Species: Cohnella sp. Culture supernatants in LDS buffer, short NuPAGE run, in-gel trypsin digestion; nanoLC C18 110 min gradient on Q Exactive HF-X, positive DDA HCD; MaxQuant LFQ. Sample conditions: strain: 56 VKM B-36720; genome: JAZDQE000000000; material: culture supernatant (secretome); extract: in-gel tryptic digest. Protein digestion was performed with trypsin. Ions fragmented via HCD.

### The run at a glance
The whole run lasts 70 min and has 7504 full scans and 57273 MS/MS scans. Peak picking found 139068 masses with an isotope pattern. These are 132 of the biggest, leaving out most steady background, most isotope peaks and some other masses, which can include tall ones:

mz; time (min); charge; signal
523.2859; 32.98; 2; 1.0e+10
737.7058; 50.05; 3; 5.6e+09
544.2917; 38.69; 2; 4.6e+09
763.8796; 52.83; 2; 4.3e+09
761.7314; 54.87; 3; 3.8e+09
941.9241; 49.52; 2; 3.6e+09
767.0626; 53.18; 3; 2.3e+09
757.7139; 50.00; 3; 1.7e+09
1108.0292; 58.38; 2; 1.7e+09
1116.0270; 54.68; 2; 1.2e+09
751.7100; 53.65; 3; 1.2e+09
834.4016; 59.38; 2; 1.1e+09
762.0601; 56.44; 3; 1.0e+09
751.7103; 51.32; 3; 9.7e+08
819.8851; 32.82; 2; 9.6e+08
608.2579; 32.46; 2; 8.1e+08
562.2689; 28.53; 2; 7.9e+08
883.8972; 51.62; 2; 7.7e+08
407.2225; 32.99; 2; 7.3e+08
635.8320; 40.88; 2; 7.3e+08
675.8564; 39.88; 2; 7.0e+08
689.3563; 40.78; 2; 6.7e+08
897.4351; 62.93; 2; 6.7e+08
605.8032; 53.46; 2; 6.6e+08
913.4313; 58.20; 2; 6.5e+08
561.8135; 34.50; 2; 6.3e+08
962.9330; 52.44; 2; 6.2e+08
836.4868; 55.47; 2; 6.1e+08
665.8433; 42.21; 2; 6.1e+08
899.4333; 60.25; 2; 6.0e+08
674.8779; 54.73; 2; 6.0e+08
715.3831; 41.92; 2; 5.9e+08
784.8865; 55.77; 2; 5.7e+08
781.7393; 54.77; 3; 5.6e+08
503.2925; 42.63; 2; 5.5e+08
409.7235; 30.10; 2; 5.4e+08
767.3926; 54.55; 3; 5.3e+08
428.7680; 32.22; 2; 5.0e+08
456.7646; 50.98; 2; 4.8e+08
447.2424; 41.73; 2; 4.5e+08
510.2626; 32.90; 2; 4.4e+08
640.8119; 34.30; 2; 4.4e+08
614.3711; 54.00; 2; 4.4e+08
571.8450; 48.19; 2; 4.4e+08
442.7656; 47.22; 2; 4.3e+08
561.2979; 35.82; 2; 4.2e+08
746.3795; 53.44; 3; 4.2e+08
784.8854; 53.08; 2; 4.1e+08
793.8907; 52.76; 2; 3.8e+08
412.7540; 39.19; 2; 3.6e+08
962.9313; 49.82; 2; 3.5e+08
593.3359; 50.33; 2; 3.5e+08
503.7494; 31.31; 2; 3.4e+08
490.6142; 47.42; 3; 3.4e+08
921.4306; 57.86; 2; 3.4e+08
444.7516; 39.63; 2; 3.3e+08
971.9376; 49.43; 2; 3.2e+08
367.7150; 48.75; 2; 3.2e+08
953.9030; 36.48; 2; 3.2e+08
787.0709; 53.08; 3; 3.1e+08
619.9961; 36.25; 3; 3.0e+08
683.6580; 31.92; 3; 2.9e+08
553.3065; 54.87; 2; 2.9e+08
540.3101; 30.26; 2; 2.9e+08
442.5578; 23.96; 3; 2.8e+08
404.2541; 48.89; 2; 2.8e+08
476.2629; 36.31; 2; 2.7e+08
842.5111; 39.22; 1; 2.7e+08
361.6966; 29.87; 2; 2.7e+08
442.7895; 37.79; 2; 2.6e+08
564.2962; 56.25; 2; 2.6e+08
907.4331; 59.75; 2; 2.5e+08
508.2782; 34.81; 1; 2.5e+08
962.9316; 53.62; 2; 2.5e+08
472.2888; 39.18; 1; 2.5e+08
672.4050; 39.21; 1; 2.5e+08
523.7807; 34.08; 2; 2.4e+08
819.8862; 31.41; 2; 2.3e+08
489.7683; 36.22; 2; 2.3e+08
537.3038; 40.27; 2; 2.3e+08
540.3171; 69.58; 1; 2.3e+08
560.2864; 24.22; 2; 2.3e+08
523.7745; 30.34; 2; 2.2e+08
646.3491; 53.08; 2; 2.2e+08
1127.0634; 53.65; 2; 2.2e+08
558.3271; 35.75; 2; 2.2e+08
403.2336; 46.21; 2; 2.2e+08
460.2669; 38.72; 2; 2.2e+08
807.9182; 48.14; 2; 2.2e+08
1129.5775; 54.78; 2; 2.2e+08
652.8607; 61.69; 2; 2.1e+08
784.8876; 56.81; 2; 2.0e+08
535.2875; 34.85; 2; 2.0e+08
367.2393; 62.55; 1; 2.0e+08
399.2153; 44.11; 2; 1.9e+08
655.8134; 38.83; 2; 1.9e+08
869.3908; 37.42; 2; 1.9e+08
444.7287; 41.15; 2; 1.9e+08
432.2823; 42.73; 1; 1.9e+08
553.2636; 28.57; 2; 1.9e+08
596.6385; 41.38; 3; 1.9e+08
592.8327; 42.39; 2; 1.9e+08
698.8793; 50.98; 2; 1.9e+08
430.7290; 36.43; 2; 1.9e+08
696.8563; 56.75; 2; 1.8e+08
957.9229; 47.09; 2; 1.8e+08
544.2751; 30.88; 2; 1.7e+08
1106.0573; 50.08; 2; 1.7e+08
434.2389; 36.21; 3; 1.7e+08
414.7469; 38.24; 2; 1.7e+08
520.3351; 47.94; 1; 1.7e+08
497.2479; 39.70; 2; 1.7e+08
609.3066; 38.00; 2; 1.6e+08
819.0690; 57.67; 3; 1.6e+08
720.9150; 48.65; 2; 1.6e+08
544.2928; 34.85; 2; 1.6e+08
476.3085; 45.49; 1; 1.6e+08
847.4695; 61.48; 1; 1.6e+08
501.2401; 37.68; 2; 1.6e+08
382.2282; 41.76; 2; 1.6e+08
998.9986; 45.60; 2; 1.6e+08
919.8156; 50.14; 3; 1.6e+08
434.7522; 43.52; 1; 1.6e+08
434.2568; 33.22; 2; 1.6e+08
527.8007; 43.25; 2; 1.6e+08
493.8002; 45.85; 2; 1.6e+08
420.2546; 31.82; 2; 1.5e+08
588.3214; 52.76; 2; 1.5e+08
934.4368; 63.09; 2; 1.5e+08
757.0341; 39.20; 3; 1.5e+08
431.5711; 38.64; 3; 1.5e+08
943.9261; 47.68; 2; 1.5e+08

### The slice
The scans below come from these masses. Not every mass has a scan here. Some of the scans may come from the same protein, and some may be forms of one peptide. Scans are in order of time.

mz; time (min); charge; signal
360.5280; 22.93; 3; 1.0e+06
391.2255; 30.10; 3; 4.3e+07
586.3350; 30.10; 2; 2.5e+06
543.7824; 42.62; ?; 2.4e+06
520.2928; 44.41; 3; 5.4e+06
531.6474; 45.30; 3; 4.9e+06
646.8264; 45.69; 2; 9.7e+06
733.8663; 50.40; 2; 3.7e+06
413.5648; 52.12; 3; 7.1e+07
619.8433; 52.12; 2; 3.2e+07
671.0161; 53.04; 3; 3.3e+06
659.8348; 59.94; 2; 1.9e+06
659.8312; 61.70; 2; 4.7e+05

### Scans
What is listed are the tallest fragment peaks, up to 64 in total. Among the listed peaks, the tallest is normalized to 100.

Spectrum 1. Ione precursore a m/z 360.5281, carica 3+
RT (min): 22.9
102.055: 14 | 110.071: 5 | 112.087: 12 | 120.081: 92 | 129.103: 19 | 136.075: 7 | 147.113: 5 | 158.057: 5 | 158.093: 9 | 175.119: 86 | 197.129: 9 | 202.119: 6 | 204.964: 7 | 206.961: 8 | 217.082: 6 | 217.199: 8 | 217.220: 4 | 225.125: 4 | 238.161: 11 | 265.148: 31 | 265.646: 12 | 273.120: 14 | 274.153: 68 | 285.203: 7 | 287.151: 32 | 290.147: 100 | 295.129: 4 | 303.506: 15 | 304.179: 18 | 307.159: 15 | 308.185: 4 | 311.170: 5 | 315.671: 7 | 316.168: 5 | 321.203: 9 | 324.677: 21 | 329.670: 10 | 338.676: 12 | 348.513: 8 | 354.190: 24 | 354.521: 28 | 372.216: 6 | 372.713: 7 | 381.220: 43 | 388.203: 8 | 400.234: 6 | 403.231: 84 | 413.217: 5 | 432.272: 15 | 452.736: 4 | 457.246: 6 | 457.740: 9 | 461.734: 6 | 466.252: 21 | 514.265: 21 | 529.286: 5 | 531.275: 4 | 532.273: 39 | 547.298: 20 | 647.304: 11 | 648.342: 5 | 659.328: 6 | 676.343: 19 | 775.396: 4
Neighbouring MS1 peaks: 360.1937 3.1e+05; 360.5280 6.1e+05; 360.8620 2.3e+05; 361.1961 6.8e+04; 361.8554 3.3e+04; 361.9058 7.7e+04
Likeliest peptide: FRKDEIDR as its M+1 isotope (confident, 99%)
Source protein: Sn-glycerol-3-phosphate ABC transporter ATP-binding protein UgpC (ugpC, A0ABT6TPR2, Cohnella hashimotonis)
Matched peaks:
102.055	imm E
112.087	imm R-NH3
120.081	imm F
158.093	y1-NH3
175.119	y1
202.119	y3++
265.148	b4-H2O++
273.120	y2-NH3
274.153	b4++
285.203	int RK
287.151	b2-NH3
290.147	y2
304.179	b2
311.170	y7+++
329.670	b5-H2O++
338.676	b5++
354.190	prec-H2O+++
354.521	prec-NH3+++
388.203	y6++
400.234	int RKD
403.231	y3
432.272	b3
452.736	b7++
457.246	y7-H2O++
457.740	y7-NH3++
466.252	y7++
514.265	y4-H2O
529.286	b4-H2O
532.273	y4
547.298	b4
647.304	y5
676.343	b5
775.396	y6

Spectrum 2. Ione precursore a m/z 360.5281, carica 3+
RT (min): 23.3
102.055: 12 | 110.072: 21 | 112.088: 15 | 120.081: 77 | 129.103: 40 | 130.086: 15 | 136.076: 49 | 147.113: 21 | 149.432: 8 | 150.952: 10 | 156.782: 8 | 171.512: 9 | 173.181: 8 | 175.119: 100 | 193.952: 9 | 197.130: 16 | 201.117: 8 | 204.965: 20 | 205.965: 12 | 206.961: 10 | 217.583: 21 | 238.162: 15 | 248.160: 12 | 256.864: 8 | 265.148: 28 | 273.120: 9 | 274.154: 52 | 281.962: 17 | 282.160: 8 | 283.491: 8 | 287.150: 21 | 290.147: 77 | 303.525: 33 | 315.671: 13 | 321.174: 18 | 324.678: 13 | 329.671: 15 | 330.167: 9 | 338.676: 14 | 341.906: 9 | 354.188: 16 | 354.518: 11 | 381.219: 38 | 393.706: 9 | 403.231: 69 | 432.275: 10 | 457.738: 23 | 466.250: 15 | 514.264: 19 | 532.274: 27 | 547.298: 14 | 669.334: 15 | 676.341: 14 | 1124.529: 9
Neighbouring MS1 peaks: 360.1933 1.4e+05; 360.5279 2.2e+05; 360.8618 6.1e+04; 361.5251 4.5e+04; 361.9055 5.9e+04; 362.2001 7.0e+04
Likeliest peptide: FRKDEIDR as its M+1 isotope (confident, 99%)
Source protein: Sn-glycerol-3-phosphate ABC transporter ATP-binding protein UgpC (ugpC, A0ABT6TPR2, Cohnella hashimotonis)
Matched peaks:
102.055	imm E
112.088	imm R-NH3
120.081	imm F
175.119	y1
265.148	b4-H2O++
273.120	y2-NH3
274.154	b4++
287.150	b2-NH3
290.147	y2
329.671	b5-H2O++
338.676	b5++
354.188	prec-H2O+++
354.518	prec-NH3+++
403.231	y3
432.275	b3
457.738	y7-NH3++
466.250	y7++
514.264	y4-H2O
532.274	y4
547.298	b4
676.341	b5

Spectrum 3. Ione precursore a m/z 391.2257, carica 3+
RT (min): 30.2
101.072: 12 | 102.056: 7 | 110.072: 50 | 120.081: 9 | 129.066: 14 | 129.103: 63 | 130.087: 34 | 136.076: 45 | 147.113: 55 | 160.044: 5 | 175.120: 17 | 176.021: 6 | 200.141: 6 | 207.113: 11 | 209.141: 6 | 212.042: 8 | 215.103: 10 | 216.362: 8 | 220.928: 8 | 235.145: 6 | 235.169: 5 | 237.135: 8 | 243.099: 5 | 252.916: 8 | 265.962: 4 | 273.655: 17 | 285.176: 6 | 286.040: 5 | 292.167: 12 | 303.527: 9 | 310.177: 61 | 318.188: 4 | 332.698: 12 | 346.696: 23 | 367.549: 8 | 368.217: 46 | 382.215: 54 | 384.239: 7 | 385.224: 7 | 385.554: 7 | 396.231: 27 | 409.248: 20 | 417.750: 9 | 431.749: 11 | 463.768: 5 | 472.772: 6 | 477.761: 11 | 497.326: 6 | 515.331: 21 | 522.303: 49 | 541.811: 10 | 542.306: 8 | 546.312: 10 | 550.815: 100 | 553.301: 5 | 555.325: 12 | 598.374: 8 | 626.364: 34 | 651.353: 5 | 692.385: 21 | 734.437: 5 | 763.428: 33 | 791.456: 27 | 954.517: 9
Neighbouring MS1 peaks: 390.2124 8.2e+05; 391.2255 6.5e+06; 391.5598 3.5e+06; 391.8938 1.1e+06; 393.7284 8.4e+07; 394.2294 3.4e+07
Likeliest peptide: AGVRLEHVYK (confident, 99%)
Source protein: Sn-glycerol-3-phosphate ABC transporter ATP-binding protein UgpC (ugpC, A0ABT6TPR2, Cohnella hashimotonis)
Matched peaks:
101.072	a2
102.056	imm E
110.072	imm H
129.066	b2
129.103	y1-H2O
130.087	y1-NH3
136.076	imm Y
147.113	y1
200.141	a3
209.141	int HV-CO
237.135	int HV
273.655	y4++
292.167	y2-H2O
310.177	y2
367.549	y9+++
382.215	b7++
384.239	b4
385.224	prec-H2O+++
385.554	prec-NH3+++
409.248	y3
431.749	b8++
463.768	y7-H2O++
472.772	y7++
497.326	b5
522.303	y8++
541.811	y9-H2O++
542.306	y9-NH3++
546.312	y4
550.815	y9++
626.364	b6
763.428	b7

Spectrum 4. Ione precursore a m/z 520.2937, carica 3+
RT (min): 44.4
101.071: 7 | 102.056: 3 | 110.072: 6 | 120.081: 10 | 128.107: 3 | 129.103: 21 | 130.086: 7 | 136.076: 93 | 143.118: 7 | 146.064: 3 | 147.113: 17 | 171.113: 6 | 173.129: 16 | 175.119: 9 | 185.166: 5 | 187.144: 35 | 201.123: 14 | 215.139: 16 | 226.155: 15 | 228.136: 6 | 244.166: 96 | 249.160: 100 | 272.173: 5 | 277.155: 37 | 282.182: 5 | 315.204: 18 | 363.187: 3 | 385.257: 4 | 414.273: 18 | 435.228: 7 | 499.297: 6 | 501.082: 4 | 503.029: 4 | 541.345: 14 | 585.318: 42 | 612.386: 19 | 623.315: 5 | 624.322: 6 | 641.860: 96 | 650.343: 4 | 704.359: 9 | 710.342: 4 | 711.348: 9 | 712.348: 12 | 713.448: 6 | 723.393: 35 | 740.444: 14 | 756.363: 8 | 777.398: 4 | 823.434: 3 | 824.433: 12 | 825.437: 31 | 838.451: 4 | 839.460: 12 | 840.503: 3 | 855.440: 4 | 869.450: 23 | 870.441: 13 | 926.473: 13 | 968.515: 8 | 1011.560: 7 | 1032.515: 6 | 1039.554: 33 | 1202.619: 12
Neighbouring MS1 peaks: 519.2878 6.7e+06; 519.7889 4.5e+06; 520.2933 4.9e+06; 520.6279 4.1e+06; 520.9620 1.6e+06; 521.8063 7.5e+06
Likeliest peptide: LYIGDRVVNDVAPK (confident, 99%)
Source protein: Sn-glycerol-3-phosphate ABC transporter ATP-binding protein UgpC (ugpC, A0ABT6TPR2, Cohnella hashimotonis)
Matched peaks:
129.103	y1-H2O
130.086	y1-NH3
136.076	imm Y
143.118	int IG-CO
147.113	y1
171.113	int IG
226.155	y2-H2O
244.166	y2
249.160	a2
277.155	b2
315.204	y3
414.273	y4
499.297	y9++
585.318	y11++
641.860	y12++
723.393	y13++

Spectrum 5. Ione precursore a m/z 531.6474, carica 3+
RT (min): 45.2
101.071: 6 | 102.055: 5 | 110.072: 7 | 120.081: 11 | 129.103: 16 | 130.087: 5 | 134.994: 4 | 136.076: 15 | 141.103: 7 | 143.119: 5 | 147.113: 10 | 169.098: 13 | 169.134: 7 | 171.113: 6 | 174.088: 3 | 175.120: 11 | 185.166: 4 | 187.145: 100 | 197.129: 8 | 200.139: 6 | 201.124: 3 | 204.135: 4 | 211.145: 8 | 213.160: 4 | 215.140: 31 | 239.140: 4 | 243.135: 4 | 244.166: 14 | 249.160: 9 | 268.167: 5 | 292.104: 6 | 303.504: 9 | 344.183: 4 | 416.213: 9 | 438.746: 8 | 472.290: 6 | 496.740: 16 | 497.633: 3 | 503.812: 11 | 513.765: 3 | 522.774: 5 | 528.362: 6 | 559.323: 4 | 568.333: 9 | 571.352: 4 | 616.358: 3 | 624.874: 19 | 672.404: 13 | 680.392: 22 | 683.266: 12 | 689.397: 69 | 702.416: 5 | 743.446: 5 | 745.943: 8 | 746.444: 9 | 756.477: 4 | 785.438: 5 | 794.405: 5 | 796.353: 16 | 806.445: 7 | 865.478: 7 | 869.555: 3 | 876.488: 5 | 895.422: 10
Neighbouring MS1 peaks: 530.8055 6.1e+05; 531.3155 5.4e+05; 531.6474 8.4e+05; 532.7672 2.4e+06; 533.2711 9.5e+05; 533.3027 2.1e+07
Likeliest peptide: TLEIEHLLDRKPK as its M+1 isotope (confident, 99%)
Source protein: Sn-glycerol-3-phosphate ABC transporter ATP-binding protein UgpC (ugpC, A0ABT6TPR2, Cohnella hashimotonis)
Matched peaks:
102.055	imm E
110.072	imm H
129.103	y1-H2O
130.087	y1-NH3
147.113	y1
187.145	a2
197.129	b2-H2O
215.140	b2
243.135	int LE
244.166	y2
344.183	b3
497.633	y12+++
503.812	y8++
528.362	y4
559.323	y9-H2O++
568.333	y9++
616.358	y10-NH3++
624.874	y10++
680.392	y11-H2O++
689.397	y11++
745.943	y12++
746.444	y12++ iso1
756.477	y6
869.555	y7

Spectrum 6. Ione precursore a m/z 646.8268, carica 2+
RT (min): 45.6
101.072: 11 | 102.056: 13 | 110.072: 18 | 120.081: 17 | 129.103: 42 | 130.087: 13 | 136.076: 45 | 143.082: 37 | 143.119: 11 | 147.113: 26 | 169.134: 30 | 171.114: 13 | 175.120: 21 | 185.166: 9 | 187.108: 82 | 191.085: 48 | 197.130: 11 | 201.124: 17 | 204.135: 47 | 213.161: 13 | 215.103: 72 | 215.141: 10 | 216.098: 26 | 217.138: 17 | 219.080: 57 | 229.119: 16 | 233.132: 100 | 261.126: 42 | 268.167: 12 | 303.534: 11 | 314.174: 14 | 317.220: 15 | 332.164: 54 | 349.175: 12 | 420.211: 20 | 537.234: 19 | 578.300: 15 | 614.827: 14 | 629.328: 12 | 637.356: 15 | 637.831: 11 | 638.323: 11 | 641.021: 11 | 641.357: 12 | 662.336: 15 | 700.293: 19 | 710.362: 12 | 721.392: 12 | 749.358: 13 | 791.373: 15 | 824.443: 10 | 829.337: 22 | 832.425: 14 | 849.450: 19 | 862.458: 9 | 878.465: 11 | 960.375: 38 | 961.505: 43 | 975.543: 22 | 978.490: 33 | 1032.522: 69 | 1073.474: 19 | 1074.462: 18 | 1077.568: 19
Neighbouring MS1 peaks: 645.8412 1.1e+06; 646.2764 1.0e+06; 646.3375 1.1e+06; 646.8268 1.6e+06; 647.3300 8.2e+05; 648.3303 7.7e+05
Likeliest peptide: M[+15.9949]IAGLEEISEGK (confident, 99%)
Source protein: Sn-glycerol-3-phosphate ABC transporter ATP-binding protein UgpC (ugpC, A0ABT6TPR2, Cohnella hashimotonis)
Matched peaks:
102.056	imm E
129.103	y1-H2O
130.087	y1-NH3
147.113	y1
187.108	y2-NH3
197.130	b2-CH4SO
204.135	y2
233.132	a2
261.126	b2
268.167	b3-CH4SO
332.164	b3
420.211	y4
614.827	prec-CH4SO++
662.336	y6
791.373	y7
1032.522	y10

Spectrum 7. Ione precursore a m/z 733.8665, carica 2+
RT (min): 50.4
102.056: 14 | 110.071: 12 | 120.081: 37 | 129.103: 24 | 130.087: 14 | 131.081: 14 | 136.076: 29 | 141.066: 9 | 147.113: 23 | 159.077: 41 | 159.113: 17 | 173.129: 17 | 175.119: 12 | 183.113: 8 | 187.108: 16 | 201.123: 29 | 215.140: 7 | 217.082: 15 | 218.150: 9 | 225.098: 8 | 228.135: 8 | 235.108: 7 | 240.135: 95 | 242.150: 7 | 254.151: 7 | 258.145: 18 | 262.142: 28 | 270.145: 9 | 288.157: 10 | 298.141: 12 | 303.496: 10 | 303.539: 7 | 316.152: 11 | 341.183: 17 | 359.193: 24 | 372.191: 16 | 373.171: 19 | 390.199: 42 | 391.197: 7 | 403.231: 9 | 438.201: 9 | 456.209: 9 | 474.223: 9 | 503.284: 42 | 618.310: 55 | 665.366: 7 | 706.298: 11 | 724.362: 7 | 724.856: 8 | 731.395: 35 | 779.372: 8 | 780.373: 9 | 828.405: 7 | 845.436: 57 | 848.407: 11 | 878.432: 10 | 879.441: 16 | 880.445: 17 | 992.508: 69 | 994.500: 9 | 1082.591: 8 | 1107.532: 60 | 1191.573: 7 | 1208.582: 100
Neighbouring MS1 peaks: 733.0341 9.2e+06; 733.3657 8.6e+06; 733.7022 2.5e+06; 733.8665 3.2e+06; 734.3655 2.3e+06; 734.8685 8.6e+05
Likeliest peptide: ASVTDFNLDIQDK as its M+1 isotope (confident, 99%)
Source protein: a variant or close relative of Sn-glycerol-3-phosphate ABC transporter ATP-binding protein UgpC (ugpC, A0ABT6TPR2, Cohnella hashimotonis)
Matched peaks:
120.081	imm F
129.103	y1-H2O
130.087	y1-NH3
131.081	a2
141.066	b2-H2O
147.113	y1
159.077	b2
159.113	int SV-CO
173.129	int VT-CO
183.113	int VT-H2O
187.108	int SV
201.123	int VT
217.082	int TD
228.135	int NL
240.135	b3-H2O
242.150	int IQ
258.145	b3
262.142	y2
270.145	int SVT-H2O
288.157	int SVT
298.141	int VTD-H2O
316.152	int VTD
341.183	b4-H2O
359.193	b4
372.191	y3-H2O
373.171	y3-NH3
390.199	y3
456.209	b5-H2O
474.223	b5
503.284	y4
618.310	y5
724.362	prec-H2O++
724.856	prec-NH3++
731.395	y6
828.405	y7-NH3
845.436	y7
992.508	y8
1107.532	y9
1208.582	y10

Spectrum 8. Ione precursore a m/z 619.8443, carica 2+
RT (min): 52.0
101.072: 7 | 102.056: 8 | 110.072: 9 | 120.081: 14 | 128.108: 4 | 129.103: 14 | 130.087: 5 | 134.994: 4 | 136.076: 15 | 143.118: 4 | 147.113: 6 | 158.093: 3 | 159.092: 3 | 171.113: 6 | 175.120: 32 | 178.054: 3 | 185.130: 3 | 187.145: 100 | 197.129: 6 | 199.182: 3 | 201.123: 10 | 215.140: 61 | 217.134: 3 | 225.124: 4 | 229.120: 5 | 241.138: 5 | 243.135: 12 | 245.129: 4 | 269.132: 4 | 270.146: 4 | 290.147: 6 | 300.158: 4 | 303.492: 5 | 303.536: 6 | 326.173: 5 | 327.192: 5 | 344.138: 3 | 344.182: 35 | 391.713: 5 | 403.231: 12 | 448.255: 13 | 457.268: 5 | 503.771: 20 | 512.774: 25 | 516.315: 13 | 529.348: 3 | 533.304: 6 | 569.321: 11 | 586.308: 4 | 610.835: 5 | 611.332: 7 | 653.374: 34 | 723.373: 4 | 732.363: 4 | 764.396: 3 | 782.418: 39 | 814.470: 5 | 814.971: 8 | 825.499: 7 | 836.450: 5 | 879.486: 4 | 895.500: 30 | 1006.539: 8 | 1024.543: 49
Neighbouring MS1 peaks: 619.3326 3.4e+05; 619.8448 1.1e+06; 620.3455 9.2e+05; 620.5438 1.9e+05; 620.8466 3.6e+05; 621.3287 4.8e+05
Likeliest peptide: TLEIEHLLDR (confident, 99%)
Source protein: Sn-glycerol-3-phosphate ABC transporter ATP-binding protein UgpC (ugpC, A0ABT6TPR2, Cohnella hashimotonis)
Matched peaks:
102.056	imm E
110.072	imm H
158.093	y1-NH3
175.120	y1
187.145	a2
197.129	b2-H2O
201.123	int LD-CO
215.140	b2
225.124	int LE-H2O
229.120	int LD
243.135	int LE
290.147	y2
326.173	b3-H2O
327.192	y5++
344.182	b3
391.713	y6++
403.231	y3
448.255	y7++
457.268	b4
503.771	y8-H2O++
512.774	y8++
516.315	y4
569.321	y9++
586.308	b5
610.835	prec-H2O++
611.332	prec-NH3++
653.374	y5
723.373	b6
782.418	y6
836.450	b7
895.500	y7
1006.539	y8-H2O
1024.543	y8

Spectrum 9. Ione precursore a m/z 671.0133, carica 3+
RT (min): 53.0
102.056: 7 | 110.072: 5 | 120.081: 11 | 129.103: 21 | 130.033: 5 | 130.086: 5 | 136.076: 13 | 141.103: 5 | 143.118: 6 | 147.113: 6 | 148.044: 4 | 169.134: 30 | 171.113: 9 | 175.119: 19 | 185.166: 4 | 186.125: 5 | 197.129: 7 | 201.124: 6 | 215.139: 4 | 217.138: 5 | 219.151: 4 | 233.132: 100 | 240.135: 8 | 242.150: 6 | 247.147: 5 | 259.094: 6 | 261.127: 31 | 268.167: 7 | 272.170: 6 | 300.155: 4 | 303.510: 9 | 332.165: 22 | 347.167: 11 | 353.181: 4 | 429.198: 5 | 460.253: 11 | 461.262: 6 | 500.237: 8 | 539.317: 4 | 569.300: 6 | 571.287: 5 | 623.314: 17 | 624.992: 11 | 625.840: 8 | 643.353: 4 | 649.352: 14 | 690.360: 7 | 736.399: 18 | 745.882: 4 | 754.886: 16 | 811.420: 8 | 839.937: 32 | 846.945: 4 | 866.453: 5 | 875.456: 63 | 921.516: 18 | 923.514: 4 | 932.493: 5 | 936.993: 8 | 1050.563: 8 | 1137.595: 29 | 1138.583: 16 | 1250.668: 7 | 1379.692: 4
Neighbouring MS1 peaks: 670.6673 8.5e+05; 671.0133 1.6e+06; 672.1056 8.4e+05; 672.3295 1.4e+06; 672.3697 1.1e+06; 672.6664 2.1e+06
Likeliest peptide: M[+15.9949]IAGLEEISEGKLYIGDR as its M+1 isotope (confident, 99%)
Source protein: Sn-glycerol-3-phosphate ABC transporter ATP-binding protein UgpC (ugpC, A0ABT6TPR2, Cohnella hashimotonis)
Matched peaks:
102.056	imm E
136.076	imm Y
143.118	int GL-CO
171.113	int GL
175.119	y1
186.125	int GK
197.129	b2-CH4SO
201.124	int IS
233.132	a2
242.150	int IAG
259.094	int EE
261.127	b2
268.167	b3-CH4SO
300.155	int GLE
332.165	b3
347.167	y3
429.198	int GLEE
460.253	y4
461.262	y8++
569.300	y10++
623.314	y5
625.840	y11++
649.352	prec-CH4SO+++
690.360	y12++
736.399	y6
745.882	y13-H2O++
754.886	y13++
811.420	y14++
839.937	y15++
866.453	y16-H2O++
875.456	y16++
921.516	y8
1050.563	y9
1137.595	y10
1250.668	y11

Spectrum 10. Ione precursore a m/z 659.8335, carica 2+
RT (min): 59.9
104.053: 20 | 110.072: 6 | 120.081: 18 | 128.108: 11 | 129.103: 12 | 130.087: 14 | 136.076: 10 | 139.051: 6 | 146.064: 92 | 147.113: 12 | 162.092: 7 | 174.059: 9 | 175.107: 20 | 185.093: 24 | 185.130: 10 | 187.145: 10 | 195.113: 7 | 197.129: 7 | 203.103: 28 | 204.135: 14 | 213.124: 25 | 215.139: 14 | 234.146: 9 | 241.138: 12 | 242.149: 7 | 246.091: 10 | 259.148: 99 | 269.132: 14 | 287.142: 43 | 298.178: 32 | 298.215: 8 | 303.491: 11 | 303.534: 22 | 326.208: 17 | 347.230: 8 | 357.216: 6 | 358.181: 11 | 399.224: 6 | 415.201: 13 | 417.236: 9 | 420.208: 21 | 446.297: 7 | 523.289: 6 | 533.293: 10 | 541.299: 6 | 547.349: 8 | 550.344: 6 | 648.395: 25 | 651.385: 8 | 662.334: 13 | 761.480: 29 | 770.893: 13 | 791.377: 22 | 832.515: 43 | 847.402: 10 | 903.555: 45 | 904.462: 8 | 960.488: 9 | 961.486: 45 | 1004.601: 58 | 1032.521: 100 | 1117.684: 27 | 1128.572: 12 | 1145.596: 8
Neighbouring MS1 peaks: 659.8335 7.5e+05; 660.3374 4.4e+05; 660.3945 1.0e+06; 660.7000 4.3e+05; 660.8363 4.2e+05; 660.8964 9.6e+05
Against scan 6, the neutral mass is about 26.01 Da heavier. The peaks in common include that scan's y1, y2, y4, y6, y7 and y10. Moved by the same mass: that scan's b2 to 287.142, b3 to 358.181.
Likeliest peptide: [+42.0106]-MIAGLEEISEGK (probable, 85%); or anything else (unlikely, 15%)
Source protein: Sn-glycerol-3-phosphate ABC transporter ATP-binding protein UgpC (ugpC, A0ABT6TPR2, Cohnella hashimotonis)
Matched peaks:
104.053	imm M
129.103	y1-H2O
130.087	y1-NH3
146.064	a1
147.113	y1
174.059	b1
185.130	int IA
204.135	y2
242.149	int IAG
259.148	a2
269.132	b2-H2O
287.142	b2
358.181	b3
415.201	b4
420.208	y4
533.293	y5
662.334	y6
791.377	y7
904.462	y8
961.486	y9
1032.521	y10
1128.572	y11-NH3
1145.596	y11

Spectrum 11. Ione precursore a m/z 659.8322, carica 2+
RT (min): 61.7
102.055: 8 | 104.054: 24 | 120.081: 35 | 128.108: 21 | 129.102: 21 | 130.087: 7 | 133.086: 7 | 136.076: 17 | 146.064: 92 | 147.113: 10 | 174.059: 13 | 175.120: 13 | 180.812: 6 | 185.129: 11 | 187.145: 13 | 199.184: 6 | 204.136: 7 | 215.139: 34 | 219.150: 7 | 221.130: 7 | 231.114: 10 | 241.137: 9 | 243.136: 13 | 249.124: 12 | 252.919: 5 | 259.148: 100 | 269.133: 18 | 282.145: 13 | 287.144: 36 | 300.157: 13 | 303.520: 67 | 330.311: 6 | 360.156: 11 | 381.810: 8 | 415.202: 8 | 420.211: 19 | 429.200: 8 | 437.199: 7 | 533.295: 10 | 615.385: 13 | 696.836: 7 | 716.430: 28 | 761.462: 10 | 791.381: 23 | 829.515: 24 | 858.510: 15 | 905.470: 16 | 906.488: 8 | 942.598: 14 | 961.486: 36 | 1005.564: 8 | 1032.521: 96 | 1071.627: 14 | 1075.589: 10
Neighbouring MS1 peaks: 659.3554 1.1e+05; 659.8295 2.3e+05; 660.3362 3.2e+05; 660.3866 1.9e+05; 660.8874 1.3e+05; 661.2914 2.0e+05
The same precursor as scan 10, but 2 min later. Shared peaks include scan 10's b4, y1, y2, y4, y5, y7, y9 and y10.
Likeliest peptide: [+42.0106]-MIAGLEEISEGK (likely, 80%); or anything else (unlikely, 20%)
Source protein: Sn-glycerol-3-phosphate ABC transporter ATP-binding protein UgpC (ugpC, A0ABT6TPR2, Cohnella hashimotonis), if the peptide is right
Matched peaks:
102.055	imm E
104.054	imm M
129.102	y1-H2O
130.087	y1-NH3
146.064	a1
147.113	y1
174.059	b1
185.129	int IA
204.136	y2
215.139	int LE-CO
243.136	int LE
259.148	a2
269.133	b2-H2O
282.145	int GLE-H2O
287.144	b2
300.157	int GLE
415.202	b4
420.211	y4
429.200	int GLEE
533.295	y5
791.381	y7
961.486	y9
1032.521	y10

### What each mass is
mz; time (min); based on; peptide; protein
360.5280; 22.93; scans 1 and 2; FRKDEIDR as its M+1 isotope; ugpC
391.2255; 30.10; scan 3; AGVRLEHVYK; ugpC
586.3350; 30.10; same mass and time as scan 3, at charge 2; AGVRLEHVYK; ugpC
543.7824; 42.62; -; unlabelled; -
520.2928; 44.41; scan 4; LYIGDRVVNDVAPK; ugpC
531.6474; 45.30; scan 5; TLEIEHLLDRKPK as its M+1 isotope; ugpC
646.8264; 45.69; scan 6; M[+15.9949]IAGLEEISEGK; ugpC
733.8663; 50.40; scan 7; ASVTDFNLDIQDK as its M+1 isotope; a variant or close relative of ugpC
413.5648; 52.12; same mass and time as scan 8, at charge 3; TLEIEHLLDR; ugpC
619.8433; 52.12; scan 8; TLEIEHLLDR; ugpC
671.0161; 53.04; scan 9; M[+15.9949]IAGLEEISEGKLYIGDR as its M+1 isotope; ugpC
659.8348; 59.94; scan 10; [+42.0106]-MIAGLEEISEGK; ugpC
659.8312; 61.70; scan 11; [+42.0106]-MIAGLEEISEGK (uncertain); ugpC, if the peptide is right

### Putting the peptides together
- Scans 1, 2, 3, 4, 5, 6, 7, 8, 9 and 10: 8 peptides of Sn-glycerol-3-phosphate ABC transporter ATP-binding protein UgpC (ugpC, A0ABT6TPR2, Cohnella hashimotonis) or of its close relatives. Scan 11 may belong here too.